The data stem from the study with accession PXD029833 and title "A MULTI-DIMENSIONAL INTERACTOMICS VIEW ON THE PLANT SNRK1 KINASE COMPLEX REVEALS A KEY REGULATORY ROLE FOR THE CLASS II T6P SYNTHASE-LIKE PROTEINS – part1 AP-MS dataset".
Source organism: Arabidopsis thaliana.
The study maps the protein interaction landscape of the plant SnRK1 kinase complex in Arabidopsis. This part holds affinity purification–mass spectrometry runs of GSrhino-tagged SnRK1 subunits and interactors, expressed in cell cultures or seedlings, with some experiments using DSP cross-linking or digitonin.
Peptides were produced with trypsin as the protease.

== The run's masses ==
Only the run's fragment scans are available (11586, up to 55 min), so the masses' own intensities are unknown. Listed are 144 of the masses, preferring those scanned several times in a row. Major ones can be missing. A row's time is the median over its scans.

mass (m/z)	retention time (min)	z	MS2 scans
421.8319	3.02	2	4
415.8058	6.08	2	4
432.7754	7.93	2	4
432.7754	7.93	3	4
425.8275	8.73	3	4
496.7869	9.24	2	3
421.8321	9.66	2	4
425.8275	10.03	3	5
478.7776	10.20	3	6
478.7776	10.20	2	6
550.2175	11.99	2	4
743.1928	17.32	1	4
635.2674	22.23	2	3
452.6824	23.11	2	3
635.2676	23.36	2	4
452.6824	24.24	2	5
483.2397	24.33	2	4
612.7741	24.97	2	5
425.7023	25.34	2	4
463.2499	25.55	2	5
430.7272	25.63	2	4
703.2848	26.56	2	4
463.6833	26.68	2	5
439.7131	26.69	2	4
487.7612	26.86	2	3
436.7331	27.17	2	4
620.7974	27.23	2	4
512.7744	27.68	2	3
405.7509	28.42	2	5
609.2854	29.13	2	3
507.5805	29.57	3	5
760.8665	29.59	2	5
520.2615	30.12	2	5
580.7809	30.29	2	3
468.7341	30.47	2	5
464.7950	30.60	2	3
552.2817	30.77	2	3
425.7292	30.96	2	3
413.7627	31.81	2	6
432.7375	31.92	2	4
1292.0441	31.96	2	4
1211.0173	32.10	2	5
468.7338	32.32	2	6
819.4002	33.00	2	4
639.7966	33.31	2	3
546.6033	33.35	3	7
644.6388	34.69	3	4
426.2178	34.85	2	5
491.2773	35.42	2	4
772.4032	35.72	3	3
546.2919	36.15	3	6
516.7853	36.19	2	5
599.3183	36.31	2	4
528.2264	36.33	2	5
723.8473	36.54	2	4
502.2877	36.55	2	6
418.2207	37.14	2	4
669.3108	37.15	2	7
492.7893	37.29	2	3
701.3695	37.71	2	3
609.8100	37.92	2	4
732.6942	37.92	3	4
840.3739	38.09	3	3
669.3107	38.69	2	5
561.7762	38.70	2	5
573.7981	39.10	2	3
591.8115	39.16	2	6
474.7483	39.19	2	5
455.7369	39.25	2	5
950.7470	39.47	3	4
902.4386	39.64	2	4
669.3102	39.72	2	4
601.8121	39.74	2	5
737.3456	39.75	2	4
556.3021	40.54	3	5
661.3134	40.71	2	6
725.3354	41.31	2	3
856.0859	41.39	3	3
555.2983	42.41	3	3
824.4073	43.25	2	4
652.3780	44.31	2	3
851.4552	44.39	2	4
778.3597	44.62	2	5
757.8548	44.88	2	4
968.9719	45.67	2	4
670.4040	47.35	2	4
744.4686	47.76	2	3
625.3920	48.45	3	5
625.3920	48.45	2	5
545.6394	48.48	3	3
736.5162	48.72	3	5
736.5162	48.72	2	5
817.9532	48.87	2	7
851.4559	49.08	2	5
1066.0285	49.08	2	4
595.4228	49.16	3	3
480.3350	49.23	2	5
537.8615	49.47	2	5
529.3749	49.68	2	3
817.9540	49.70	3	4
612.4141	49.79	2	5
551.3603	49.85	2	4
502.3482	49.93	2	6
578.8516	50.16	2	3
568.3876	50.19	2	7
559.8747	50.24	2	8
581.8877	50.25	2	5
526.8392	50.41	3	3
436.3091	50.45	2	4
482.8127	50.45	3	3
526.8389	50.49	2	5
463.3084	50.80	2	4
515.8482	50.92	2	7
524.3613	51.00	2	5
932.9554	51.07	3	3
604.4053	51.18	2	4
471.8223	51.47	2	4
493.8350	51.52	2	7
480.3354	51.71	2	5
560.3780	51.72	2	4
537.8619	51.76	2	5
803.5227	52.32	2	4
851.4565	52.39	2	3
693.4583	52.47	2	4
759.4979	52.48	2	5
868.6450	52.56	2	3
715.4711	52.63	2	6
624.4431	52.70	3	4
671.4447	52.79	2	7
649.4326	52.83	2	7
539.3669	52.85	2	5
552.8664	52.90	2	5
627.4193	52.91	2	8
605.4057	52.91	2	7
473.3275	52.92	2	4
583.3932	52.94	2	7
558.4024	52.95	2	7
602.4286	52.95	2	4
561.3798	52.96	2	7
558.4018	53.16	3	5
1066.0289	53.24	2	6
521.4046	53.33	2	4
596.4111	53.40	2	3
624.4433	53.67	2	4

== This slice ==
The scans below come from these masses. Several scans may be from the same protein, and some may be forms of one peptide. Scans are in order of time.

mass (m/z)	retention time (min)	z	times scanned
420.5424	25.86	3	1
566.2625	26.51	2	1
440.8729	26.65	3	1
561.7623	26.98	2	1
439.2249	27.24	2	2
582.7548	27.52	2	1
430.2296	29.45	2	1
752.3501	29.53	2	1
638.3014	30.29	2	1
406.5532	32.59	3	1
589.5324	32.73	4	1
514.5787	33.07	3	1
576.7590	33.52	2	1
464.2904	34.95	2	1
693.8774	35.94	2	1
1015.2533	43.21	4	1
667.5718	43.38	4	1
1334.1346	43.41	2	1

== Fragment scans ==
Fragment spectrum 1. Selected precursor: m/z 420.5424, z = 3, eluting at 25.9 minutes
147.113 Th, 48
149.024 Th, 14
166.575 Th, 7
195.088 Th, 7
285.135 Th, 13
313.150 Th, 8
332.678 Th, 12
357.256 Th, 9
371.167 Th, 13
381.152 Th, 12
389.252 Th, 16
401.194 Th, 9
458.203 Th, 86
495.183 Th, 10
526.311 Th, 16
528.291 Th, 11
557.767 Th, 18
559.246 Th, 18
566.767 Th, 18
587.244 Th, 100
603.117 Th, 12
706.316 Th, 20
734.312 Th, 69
Interpretation: REGDEFHGGKK - near certain
From: DEAD-box ATP-dependent RNA helicase 40 (RH40, Q9SQV1)
Assigned peaks: 147.113 is y1; 195.088 is int(HG); 285.135 is int(FH); 389.252 is y4; 458.203 is b4; 526.311 is y5; 559.246 is a5; 587.244 is b5; 706.316 is a6; 734.312 is b6

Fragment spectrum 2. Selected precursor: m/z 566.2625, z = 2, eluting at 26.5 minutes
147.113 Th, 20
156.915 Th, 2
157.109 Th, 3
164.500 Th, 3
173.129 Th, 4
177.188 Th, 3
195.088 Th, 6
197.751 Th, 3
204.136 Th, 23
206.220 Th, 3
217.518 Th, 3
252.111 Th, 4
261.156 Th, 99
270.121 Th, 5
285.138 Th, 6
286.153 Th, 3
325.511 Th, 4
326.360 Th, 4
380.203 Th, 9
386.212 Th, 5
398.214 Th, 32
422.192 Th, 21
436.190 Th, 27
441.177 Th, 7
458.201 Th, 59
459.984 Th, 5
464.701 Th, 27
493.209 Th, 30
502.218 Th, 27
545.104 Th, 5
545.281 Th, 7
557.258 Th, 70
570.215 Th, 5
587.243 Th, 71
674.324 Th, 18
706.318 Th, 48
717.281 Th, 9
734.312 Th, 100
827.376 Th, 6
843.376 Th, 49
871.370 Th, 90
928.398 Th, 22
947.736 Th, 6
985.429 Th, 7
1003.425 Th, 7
Compared with scan 1, the neutral mass is about 128.09 Da lighter. Recurring here: that scan's b4, b5, b6 and y1. Shifted by that mass: scan 1's y4 to 261.156 (y3 here), y5 to 398.214 (y4 here).
Interpretation: REGDEFHGGK - near certain
From: DEAD-box ATP-dependent RNA helicase 40 (RH40, Q9SQV1)
Assigned peaks: 147.113 is y1; 195.088 is int(HG); 204.136 is y2; 252.111 is int(HGG); 261.156 is y3; 285.138 is int(FH); 286.153 is b2; 380.203 is y4-H2O; 398.214 is y4; 436.190 is b7²⁺; 441.177 is b4-NH3; 458.201 is b4; 464.701 is b8²⁺; 493.209 is b9²⁺; 545.281 is y5; 557.258 is precursor-H2O²⁺; 570.215 is b5-NH3; 587.243 is b5; 674.324 is y6; 706.318 is a6; 717.281 is b6-NH3; 734.312 is b6; 843.376 is a7; 871.370 is b7; 928.398 is b8; 985.429 is b9

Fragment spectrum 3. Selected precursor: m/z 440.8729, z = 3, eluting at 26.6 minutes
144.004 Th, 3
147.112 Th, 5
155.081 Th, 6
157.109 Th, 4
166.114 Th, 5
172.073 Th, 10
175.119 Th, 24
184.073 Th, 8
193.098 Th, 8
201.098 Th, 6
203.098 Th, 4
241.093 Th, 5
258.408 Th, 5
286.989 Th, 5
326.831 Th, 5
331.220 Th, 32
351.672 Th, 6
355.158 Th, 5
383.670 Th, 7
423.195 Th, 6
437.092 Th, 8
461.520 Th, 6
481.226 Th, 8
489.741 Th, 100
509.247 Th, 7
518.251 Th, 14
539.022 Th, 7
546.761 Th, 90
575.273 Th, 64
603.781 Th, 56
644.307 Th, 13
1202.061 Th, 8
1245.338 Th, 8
Interpretation: GGGGGGPGYSQDRR - near certain
From: DEAD-box ATP-dependent RNA helicase 40 (RH40, Q9SQV1)
Assigned peaks: 155.081 is int(GP); 157.109 is y1-H2O; 166.114 is y2²⁺; 172.073 is b3; 175.119 is y1; 331.220 is y2; 481.226 is y8-NH3²⁺; 489.741 is y8²⁺; 509.247 is y9-H2O²⁺; 518.251 is y9²⁺; 546.761 is y10²⁺; 575.273 is y11²⁺; 603.781 is y12²⁺; 644.307 is y5-NH3

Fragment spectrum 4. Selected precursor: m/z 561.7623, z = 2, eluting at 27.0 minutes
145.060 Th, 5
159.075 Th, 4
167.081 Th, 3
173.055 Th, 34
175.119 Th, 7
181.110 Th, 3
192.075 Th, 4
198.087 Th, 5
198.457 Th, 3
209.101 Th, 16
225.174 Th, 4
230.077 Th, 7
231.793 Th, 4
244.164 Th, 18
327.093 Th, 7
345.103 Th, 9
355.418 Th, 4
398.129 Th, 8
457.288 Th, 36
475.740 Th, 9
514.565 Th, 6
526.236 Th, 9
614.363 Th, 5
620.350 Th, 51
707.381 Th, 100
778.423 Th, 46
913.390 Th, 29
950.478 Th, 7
Interpretation: GDGDASYGRPK - near certain
From: Zinc finger CCCH domain-containing protein 42 (At3g47120, Q9SD61)
Assigned peaks: 145.060 is a2; 159.075 is int(AS); 173.055 is b2; 230.077 is b3; 244.164 is y2; 327.093 is b4-H2O; 345.103 is b4; 398.129 is b5-H2O; 457.288 is y4; 475.740 is y9²⁺; 620.350 is y5; 707.381 is y6; 778.423 is y7

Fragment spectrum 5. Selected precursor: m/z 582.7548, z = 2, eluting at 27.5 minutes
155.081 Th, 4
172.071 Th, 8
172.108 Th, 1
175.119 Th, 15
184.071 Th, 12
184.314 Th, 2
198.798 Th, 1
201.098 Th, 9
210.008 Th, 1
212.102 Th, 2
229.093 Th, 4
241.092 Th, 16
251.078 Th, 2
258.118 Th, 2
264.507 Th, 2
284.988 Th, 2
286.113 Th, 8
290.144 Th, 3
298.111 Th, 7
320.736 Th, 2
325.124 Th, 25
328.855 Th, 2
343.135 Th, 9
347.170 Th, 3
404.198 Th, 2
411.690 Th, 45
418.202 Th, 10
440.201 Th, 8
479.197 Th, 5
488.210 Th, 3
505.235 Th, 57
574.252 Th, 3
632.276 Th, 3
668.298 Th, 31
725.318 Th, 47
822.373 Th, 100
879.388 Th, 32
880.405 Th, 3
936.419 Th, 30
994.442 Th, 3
Compared with scan 3, this peptide measures about 156.10 Da lighter. The peaks in common include that scan's b3 and y1. Moved by the same mass, divided by the ion's charge: that scan's y8²⁺ to 411.690 (y7²⁺ here), y9²⁺ to 440.201 (y8²⁺ here).
Interpretation: GGGGGGPGYSQDR - near certain
From: DEAD-box ATP-dependent RNA helicase 40 (RH40, Q9SQV1)
Assigned peaks: 155.081 is int(GP); 172.071 is b3; 175.119 is y1; 201.098 is a4; 212.102 is int(GGP); 229.093 is b4; 258.118 is a5; 286.113 is b5; 290.144 is y2; 325.124 is b6-H2O; 343.135 is b6; 411.690 is y7²⁺; 418.202 is y3; 440.201 is y8²⁺; 479.197 is b8-H2O; 488.210 is y4-NH3; 505.235 is y4; 668.298 is y5; 725.318 is y6; 822.373 is y7; 879.388 is y8; 936.419 is y9

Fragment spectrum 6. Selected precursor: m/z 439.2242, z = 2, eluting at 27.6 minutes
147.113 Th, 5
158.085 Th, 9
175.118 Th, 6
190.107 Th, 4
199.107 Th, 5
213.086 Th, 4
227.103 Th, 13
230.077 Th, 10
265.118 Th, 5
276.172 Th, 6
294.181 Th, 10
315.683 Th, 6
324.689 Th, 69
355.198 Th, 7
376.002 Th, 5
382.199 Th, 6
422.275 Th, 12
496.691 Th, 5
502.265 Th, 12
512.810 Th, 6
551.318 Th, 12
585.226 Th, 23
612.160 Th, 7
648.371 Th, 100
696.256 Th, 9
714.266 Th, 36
Interpretation: GGDPEKFK - near certain
From: Chaperone protein dnaJ 2 (ATJ2, P42825) (or a close relative)
Assigned peaks: 147.113 is y1; 199.107 is int(PE-CO); 213.086 is int(DP); 227.103 is int(PE); 230.077 is b3; 276.172 is y2-H2O; 294.181 is y2; 315.683 is y5-H2O²⁺; 324.689 is y5²⁺; 355.198 is int(PEK); 382.199 is y6²⁺; 422.275 is y3; 502.265 is int(PEKF); 551.318 is y4; 648.371 is y5

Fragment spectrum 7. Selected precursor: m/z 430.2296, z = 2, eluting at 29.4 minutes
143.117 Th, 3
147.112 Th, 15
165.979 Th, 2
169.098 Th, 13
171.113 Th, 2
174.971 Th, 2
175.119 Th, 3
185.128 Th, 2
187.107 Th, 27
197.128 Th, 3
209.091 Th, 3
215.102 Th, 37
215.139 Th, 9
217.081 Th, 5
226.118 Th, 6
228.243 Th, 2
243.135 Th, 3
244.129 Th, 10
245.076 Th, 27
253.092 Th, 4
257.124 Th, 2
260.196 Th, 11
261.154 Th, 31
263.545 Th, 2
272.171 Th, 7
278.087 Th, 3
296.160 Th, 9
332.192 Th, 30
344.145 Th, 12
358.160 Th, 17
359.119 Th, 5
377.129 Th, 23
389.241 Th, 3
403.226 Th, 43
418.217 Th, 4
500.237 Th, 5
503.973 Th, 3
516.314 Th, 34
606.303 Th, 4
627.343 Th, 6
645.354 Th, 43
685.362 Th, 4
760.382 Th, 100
Interpretation: VDELAANK - near certain
From: DEAD-box ATP-dependent RNA helicase 40 (RH40, Q9SQV1)
Assigned peaks: 147.112 is y1; 185.128 is int(LA); 187.107 is a2; 215.102 is b2; 215.139 is int(EL-CO); 217.081 is int(DE-CO); 243.135 is int(EL); 244.129 is y2-NH3; 245.076 is int(DE); 257.124 is int(AAN); 261.154 is y2; 332.192 is y3; 344.145 is b3; 358.160 is int(DEL); 403.226 is y4; 516.314 is y5; 627.343 is y6-H2O; 645.354 is y6; 760.382 is y7

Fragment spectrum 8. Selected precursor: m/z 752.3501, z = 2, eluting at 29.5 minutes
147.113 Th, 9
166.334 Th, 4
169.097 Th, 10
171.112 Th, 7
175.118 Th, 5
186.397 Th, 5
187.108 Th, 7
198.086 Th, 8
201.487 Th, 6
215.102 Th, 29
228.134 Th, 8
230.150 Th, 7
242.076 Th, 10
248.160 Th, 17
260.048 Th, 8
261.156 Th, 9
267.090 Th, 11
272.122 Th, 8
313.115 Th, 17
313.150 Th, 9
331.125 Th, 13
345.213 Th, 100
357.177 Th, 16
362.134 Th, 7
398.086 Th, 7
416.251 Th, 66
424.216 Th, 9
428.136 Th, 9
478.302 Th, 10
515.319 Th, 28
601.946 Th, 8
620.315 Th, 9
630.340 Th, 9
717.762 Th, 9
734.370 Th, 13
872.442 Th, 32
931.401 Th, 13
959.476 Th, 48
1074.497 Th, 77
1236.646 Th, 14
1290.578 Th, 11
Interpretation: VDGSADSGNADVAPTK - near certain
From: TATA-binding protein-associated factor BTAF1 (BTAF1, B5BT18)
Assigned peaks: 147.113 is y1; 169.097 is int(AP); 171.112 is int(VA); 187.108 is a2; 215.102 is b2; 230.150 is y2-H2O; 248.160 is y2; 272.122 is b3; 331.125 is int(DGSA); 345.213 is y3; 357.177 is int(ADVA); 416.251 is y4; 515.319 is y5; 630.340 is y6; 872.442 is y9; 959.476 is y10; 1074.497 is y11

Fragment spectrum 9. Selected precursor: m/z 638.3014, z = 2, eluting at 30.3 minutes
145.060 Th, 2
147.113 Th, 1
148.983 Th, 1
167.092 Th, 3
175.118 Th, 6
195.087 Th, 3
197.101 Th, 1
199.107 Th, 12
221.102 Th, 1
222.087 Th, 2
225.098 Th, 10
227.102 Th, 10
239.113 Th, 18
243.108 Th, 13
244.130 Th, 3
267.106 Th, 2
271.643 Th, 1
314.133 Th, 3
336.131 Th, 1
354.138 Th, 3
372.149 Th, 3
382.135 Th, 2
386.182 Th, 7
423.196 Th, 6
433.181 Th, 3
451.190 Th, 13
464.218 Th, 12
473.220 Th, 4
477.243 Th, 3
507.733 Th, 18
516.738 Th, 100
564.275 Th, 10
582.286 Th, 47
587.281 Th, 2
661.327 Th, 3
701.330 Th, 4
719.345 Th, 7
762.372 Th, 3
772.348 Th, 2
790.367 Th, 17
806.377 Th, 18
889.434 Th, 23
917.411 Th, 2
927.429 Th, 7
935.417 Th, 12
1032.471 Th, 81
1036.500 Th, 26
Interpretation: SGVPESHPLEHS - near certain
From: Eukaryotic translation initiation factor 4E-1 (EIF4E1, O23252)
Assigned peaks: 145.060 is b2; 199.107 is int(PE-CO); 225.098 is y2-H2O; 227.102 is int(PE); 239.113 is int(EH-CO); 243.108 is y2; 244.130 is b3; 267.106 is int(EH); 314.133 is int(PES); 354.138 is y3-H2O; 372.149 is y3; 451.190 is int(PESH); 477.243 is int(HPLE); 507.733 is y9-H2O²⁺; 516.738 is y9²⁺; 564.275 is y5-H2O; 582.286 is y5; 661.327 is int(PESHPL); 701.330 is y6-H2O; 719.345 is y6; 806.377 is y7; 917.411 is y8-H2O; 935.417 is y8; 1032.471 is y9

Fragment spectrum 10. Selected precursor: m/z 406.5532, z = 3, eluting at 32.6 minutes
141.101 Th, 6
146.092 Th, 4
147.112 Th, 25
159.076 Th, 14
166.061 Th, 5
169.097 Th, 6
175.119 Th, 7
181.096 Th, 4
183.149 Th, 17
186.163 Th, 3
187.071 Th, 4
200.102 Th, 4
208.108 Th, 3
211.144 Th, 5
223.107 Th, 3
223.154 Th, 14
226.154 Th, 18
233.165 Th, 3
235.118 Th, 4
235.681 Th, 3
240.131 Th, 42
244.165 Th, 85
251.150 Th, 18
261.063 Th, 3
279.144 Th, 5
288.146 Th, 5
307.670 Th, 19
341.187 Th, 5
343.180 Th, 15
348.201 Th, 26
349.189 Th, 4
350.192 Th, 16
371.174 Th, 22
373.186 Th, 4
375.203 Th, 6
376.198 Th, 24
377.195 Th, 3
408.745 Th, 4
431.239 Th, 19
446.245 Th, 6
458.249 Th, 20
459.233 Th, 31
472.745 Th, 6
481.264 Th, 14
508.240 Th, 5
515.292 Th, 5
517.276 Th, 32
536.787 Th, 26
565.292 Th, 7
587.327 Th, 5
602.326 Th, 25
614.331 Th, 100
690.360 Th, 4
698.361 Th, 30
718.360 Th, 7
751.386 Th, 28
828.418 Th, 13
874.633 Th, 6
Interpretation: GAQPLHPAAMPK - near certain
From: DEAD-box ATP-dependent RNA helicase 40 (RH40, Q9SQV1)
Assigned peaks: 141.101 is int(PA-CO); 147.112 is y1; 169.097 is int(PA); 183.149 is int(PL-CO); 200.102 is int(AQ); 211.144 is int(PL); 223.154 is int(LH-CO); 226.154 is y2-H2O; 235.118 is int(HP); 240.131 is int(PAA); 244.165 is y2; 251.150 is int(LH); 307.670 is y6²⁺; 348.201 is int(PLH); 371.174 is int(PAAM); 375.203 is y3; 376.198 is y7²⁺; 446.245 is y4; 481.264 is y9²⁺; 517.276 is y5; 536.787 is y10-NH3²⁺; 587.327 is int(PLHPAA); 614.331 is y6; 751.386 is y7

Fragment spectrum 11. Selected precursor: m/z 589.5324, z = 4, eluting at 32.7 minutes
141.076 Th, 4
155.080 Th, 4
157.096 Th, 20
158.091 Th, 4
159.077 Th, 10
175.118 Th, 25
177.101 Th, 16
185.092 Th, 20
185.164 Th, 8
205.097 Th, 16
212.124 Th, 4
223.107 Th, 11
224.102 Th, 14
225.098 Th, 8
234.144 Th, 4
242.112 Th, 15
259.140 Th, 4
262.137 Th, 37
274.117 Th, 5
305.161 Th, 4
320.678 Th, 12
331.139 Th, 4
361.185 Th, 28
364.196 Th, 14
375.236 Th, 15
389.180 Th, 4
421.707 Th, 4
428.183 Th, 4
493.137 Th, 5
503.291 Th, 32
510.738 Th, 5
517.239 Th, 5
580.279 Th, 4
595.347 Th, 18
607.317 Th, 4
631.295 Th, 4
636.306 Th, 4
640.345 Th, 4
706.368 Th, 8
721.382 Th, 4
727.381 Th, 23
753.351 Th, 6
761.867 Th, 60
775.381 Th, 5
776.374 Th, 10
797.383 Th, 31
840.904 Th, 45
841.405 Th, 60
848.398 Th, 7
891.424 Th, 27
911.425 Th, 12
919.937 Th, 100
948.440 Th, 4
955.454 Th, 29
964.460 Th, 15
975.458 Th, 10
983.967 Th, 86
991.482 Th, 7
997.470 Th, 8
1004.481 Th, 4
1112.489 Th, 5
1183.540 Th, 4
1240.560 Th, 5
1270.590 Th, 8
Interpretation: not identified

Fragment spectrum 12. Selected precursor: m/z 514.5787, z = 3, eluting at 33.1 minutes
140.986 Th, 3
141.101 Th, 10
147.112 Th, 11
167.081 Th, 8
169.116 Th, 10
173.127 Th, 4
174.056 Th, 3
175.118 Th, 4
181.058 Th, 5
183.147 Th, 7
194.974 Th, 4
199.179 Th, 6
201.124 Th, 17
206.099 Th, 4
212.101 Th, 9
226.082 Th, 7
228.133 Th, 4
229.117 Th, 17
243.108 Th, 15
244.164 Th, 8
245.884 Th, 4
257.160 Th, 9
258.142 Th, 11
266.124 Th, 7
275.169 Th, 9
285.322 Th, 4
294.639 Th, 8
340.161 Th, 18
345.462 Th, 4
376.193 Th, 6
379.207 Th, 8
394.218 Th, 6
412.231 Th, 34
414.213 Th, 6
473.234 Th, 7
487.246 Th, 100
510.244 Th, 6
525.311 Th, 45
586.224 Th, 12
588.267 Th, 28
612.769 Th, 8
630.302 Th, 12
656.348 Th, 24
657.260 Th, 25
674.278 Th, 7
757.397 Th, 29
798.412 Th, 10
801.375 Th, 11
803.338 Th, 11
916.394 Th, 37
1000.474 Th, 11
Interpretation: APNQMDQTMLHQK - near certain
From: DEAD-box ATP-dependent RNA helicase 40 (RH40, Q9SQV1)
Assigned peaks: 141.101 is a2; 147.112 is y1; 257.160 is y2-H2O; 258.142 is y2-NH3; 275.169 is y2; 340.161 is int(PNQ); 379.207 is y6²⁺; 394.218 is y3-H2O; 412.231 is y3; 510.244 is int(MLHQ); 525.311 is y4; 586.224 is int(PNQMD); 630.302 is y10²⁺; 656.348 is y5; 657.260 is b6; 757.397 is y6; 1000.474 is y8

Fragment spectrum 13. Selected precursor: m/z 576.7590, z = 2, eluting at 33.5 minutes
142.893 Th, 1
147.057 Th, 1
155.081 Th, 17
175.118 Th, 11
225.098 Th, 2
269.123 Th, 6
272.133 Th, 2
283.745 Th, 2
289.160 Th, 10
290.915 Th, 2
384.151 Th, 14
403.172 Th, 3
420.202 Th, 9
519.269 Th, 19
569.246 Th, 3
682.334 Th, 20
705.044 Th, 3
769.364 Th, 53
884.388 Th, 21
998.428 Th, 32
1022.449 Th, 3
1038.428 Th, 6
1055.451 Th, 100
Interpretation: PGNDSYVNMR - very likely
From: DEAD-box ATP-dependent RNA helicase 40 (RH40, Q9SQV1)
Assigned peaks: 155.081 is b2; 175.118 is y1; 269.123 is b3; 384.151 is b4; 403.172 is y3-NH3; 420.202 is y3; 519.269 is y4; 682.334 is y5; 769.364 is y6; 884.388 is y7; 998.428 is y8; 1038.428 is y9-NH3; 1055.451 is y9

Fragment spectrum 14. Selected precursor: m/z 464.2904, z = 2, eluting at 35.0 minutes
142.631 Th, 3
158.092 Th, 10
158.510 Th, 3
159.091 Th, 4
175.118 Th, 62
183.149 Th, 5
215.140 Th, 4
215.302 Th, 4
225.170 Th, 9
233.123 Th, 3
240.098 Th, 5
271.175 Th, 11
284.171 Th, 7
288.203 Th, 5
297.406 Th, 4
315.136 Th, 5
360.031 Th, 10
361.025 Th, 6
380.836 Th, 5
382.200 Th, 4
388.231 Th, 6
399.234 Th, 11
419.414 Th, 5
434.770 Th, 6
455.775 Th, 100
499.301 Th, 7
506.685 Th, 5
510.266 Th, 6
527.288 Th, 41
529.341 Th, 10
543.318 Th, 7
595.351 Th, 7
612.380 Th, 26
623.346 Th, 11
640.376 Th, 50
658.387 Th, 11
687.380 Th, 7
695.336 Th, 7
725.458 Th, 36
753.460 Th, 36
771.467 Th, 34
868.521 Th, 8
Interpretation: RLEQILR - near certain
From: DEAD-box ATP-dependent RNA helicase 40 (RH40, Q9SQV1) (or a close relative)
Assigned peaks: 158.092 is y1-NH3; 175.118 is y1; 271.175 is y2-NH3; 288.203 is y2; 399.234 is b3; 455.775 is precursor-NH3²⁺; 499.301 is a4; 510.266 is b4-NH3; 527.288 is b4; 529.341 is y4; 612.380 is a5; 623.346 is b5-NH3; 640.376 is b5; 658.387 is y5; 753.460 is b6; 771.467 is y6

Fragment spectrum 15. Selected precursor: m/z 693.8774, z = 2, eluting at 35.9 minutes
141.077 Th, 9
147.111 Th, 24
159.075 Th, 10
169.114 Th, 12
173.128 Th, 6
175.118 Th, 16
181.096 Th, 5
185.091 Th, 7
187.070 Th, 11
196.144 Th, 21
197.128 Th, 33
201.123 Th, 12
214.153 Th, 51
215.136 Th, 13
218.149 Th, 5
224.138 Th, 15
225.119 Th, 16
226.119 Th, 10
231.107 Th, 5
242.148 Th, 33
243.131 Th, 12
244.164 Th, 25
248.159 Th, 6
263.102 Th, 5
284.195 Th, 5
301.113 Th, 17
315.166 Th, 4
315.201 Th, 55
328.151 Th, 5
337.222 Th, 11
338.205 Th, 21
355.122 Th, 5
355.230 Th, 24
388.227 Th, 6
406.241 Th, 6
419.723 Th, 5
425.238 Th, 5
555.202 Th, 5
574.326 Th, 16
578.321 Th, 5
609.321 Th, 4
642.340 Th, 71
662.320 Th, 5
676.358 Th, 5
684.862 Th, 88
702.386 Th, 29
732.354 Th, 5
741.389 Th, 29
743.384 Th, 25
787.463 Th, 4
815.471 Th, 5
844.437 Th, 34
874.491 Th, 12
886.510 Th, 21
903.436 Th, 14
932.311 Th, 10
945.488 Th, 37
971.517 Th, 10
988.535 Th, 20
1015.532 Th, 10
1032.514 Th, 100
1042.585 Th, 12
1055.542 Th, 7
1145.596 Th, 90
Interpretation: QLLSTTTPTEPAK - near certain
From: Uncharacterized protein (At5g28740, A0A178ULT4)
Assigned peaks: 147.111 is y1; 201.123 is y2-NH3; 214.153 is a2; 218.149 is y2; 224.138 is b2-H2O; 225.119 is b2-NH3; 242.148 is b2; 315.201 is y3; 328.151 is int(PTE); 337.222 is b3-H2O; 338.205 is b3-NH3; 355.230 is b3; 425.238 is b4-NH3; 642.340 is y6; 684.862 is precursor-H2O²⁺; 743.384 is y7; 844.437 is y8; 945.488 is y9; 1032.514 is y10; 1145.596 is y11

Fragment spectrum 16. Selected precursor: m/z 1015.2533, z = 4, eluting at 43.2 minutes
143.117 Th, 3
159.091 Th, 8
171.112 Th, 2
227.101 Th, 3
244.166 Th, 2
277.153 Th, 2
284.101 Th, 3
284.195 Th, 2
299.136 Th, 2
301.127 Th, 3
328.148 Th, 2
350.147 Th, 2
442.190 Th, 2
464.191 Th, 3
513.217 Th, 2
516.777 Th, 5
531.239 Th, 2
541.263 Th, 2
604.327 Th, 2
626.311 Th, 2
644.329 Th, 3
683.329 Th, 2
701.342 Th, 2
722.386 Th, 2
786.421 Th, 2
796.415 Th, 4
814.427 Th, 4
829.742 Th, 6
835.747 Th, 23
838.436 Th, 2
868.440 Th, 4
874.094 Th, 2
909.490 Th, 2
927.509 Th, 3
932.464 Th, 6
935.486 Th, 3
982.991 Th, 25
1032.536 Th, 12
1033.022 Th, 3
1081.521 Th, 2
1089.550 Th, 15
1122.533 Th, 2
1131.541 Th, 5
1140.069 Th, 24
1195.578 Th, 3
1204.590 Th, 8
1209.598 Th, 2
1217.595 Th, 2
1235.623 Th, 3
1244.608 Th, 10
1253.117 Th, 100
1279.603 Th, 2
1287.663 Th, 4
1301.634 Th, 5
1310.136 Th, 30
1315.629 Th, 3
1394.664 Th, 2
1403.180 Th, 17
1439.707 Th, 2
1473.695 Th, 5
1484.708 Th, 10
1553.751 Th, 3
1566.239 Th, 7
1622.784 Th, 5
Interpretation: GLIDGSTGILYYWNPETNVTQYERPSAPPPHSATTPK - near certain
From: DEAD-box ATP-dependent RNA helicase 40 (RH40, Q9SQV1)
Assigned peaks: 143.117 is a2; 159.091 is imm W; 171.112 is b2; 227.101 is int(PE); 244.166 is y2; 277.153 is int(LY); 284.195 is b3; 301.127 is int(WN); 328.148 is int(PET); 350.147 is int(YW); 442.190 is int(NPET); 464.191 is int(YWN); 516.777 is y10²⁺; 604.327 is y6; 626.311 is b7-H2O; 683.329 is b8-H2O; 701.342 is b8; 722.386 is y14²⁺; 796.415 is b9-H2O; 814.427 is b9; 835.747 is y23³⁺; 838.436 is y8; 868.440 is y16²⁺; 927.509 is b10; 932.464 is y17²⁺; 935.486 is y9; 982.991 is y18²⁺; 1032.536 is y10; 1089.550 is y20²⁺; 1140.069 is y21²⁺; 1195.578 is y22-H2O²⁺; 1204.590 is y22²⁺; 1235.623 is b12-H2O; 1244.608 is y23-NH3²⁺; 1253.117 is y23²⁺; 1287.663 is y13; 1301.634 is y24-NH3²⁺; 1310.136 is y24²⁺; 1394.664 is y25-NH3²⁺; 1403.180 is y25²⁺; 1439.707 is b13; 1484.708 is y26²⁺; 1553.751 is b14; 1566.239 is y27²⁺; 1622.784 is y28²⁺

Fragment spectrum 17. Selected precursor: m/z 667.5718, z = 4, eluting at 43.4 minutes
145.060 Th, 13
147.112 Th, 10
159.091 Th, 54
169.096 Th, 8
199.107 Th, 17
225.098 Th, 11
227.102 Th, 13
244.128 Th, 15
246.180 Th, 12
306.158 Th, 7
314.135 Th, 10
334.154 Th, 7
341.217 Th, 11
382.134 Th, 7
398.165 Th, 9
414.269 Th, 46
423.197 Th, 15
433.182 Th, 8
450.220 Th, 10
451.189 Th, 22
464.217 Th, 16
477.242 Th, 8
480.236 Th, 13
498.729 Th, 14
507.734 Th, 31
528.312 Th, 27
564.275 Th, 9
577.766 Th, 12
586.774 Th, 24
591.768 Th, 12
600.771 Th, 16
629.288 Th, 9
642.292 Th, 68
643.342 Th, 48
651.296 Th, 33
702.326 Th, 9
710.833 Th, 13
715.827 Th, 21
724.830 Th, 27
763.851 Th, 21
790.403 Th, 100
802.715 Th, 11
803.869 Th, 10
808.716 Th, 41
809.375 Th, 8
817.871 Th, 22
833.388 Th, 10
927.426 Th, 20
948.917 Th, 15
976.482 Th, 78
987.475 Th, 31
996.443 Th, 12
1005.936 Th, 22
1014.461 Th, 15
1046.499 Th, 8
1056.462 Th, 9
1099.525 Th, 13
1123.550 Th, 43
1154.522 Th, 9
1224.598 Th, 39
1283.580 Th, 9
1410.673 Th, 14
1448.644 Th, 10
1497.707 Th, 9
Interpretation: SGVPESHPLEHSWTFWFDNPAVK - near certain
From: Eukaryotic translation initiation factor 4E-1 (EIF4E1, O23252)
Assigned peaks: 145.060 is b2; 147.112 is y1; 159.091 is imm W; 169.096 is int(PA); 199.107 is int(PE-CO); 225.098 is int(SH); 227.102 is int(PE); 244.128 is b3; 246.180 is y2; 306.158 is int(FW-CO); 314.135 is int(PES); 334.154 is int(FW); 398.165 is int(DNPA); 414.269 is y4; 451.189 is int(PESH); 477.242 is int(HPLE); 480.236 is y8-NH3²⁺; 528.312 is y5; 564.275 is int(PLEHS); 629.288 is b12²⁺; 643.342 is y6; 763.851 is b14-H2O²⁺; 790.403 is y7; 808.716 is y20³⁺; 809.375 is y13-NH3²⁺; 976.482 is y8; 987.475 is y16²⁺; 1099.525 is y18²⁺; 1123.550 is y9; 1224.598 is y10; 1410.673 is y11; 1497.707 is y12

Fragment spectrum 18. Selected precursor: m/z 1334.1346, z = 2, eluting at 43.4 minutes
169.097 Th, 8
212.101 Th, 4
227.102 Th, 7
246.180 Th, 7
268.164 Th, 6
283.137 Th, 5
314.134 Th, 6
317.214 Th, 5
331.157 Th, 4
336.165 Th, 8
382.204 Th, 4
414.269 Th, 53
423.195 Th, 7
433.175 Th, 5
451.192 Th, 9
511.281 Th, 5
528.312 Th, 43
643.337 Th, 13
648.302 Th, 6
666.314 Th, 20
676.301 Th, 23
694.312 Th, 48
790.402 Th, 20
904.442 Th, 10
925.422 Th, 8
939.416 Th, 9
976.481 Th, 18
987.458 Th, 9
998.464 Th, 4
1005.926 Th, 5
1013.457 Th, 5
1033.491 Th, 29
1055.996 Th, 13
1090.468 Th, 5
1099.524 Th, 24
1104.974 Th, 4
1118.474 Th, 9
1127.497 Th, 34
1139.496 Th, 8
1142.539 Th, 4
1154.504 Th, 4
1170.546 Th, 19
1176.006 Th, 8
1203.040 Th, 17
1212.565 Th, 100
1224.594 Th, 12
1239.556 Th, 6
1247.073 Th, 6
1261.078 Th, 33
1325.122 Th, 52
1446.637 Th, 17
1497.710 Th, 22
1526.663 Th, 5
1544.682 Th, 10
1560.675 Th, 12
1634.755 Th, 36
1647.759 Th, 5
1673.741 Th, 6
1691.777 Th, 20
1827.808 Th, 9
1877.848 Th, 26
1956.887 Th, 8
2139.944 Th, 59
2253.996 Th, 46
Same neutral mass as scan 17, at another charge and at about the same time. Shared peaks include that scan's y4, y5, y6, y7, y8, y10, y12 and y18²⁺.
Interpretation: SGVPESHPLEHSWTFWFDNPAVK - near certain
From: Eukaryotic translation initiation factor 4E-1 (EIF4E1, O23252)
Assigned peaks: 169.097 is int(PA); 212.101 is int(NP); 227.102 is int(PE); 246.180 is y2; 268.164 is int(PAV); 283.137 is int(NPA); 314.134 is int(PES); 317.214 is y3; 382.204 is int(NPAV); 414.269 is y4; 451.192 is int(PESH); 511.281 is y5-NH3; 528.312 is y5; 643.337 is y6; 666.314 is a7; 676.301 is b7-H2O; 694.312 is b7; 790.402 is y7; 904.442 is b9; 939.416 is b16²⁺; 976.481 is y8; 1033.491 is b10; 1055.996 is y17²⁺; 1099.524 is y18²⁺; 1118.474 is b19-H2O²⁺; 1127.497 is b19²⁺; 1170.546 is b11; 1176.006 is b20²⁺; 1203.040 is b21-NH3²⁺; 1212.565 is y20²⁺; 1224.594 is y10; 1239.556 is b12-H2O; 1261.078 is b22²⁺; 1325.122 is precursor-H2O²⁺; 1497.710 is y12; 1544.682 is b14; 1634.755 is y13; 1673.741 is b15-H2O; 1691.777 is b15; 1877.848 is b16; 1956.887 is y16-NH3; 2139.944 is b18; 2253.996 is b19

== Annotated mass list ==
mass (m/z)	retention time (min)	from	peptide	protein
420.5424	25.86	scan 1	REGDEFHGGKK	RH40
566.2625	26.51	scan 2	REGDEFHGGK	RH40
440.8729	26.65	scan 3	GGGGGGPGYSQDRR	RH40
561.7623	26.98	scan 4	GDGDASYGRPK	At3g47120
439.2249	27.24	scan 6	GGDPEKFK	ATJ2 (or a close relative)
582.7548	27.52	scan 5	GGGGGGPGYSQDR	RH40
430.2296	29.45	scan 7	VDELAANK	RH40
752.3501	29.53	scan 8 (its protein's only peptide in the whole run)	VDGSADSGNADVAPTK	BTAF1 (rests on one peptide)
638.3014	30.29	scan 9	SGVPESHPLEHS	EIF4E1
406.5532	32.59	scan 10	GAQPLHPAAMPK	RH40
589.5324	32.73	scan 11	unknown	-
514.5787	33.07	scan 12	APNQMDQTMLHQK	RH40
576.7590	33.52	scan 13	PGNDSYVNMR	RH40
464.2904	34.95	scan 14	RLEQILR	RH40 (or a close relative)
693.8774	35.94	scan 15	QLLSTTTPTEPAK	Uncharacterized protein (A0A178ULT4)
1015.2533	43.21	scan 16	GLIDGSTGILYYWNPETNVTQYERPSAPPPHSATTPK	RH40
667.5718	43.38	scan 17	SGVPESHPLEHSWTFWFDNPAVK	EIF4E1
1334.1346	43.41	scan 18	SGVPESHPLEHSWTFWFDNPAVK	EIF4E1

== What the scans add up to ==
- Scans 1, 2, 3, 5, 7, 10, 12, 13, 14 and 16: 10 peptides of DEAD-box ATP-dependent RNA helicase 40 (RH40, Q9SQV1). These scans cover residues 28-64, 224-234, 302-314, 334-343, 350-361, 645-652, 669-675 and 816-829 of its 1088 residues. 1 of the peptides could also come from a close relative.
- Scans 9, 17 and 18: 2 peptides of Eukaryotic translation initiation factor 4E-1 (EIF4E1, O23252). These scans cover residues 54-76 of its 235 residues.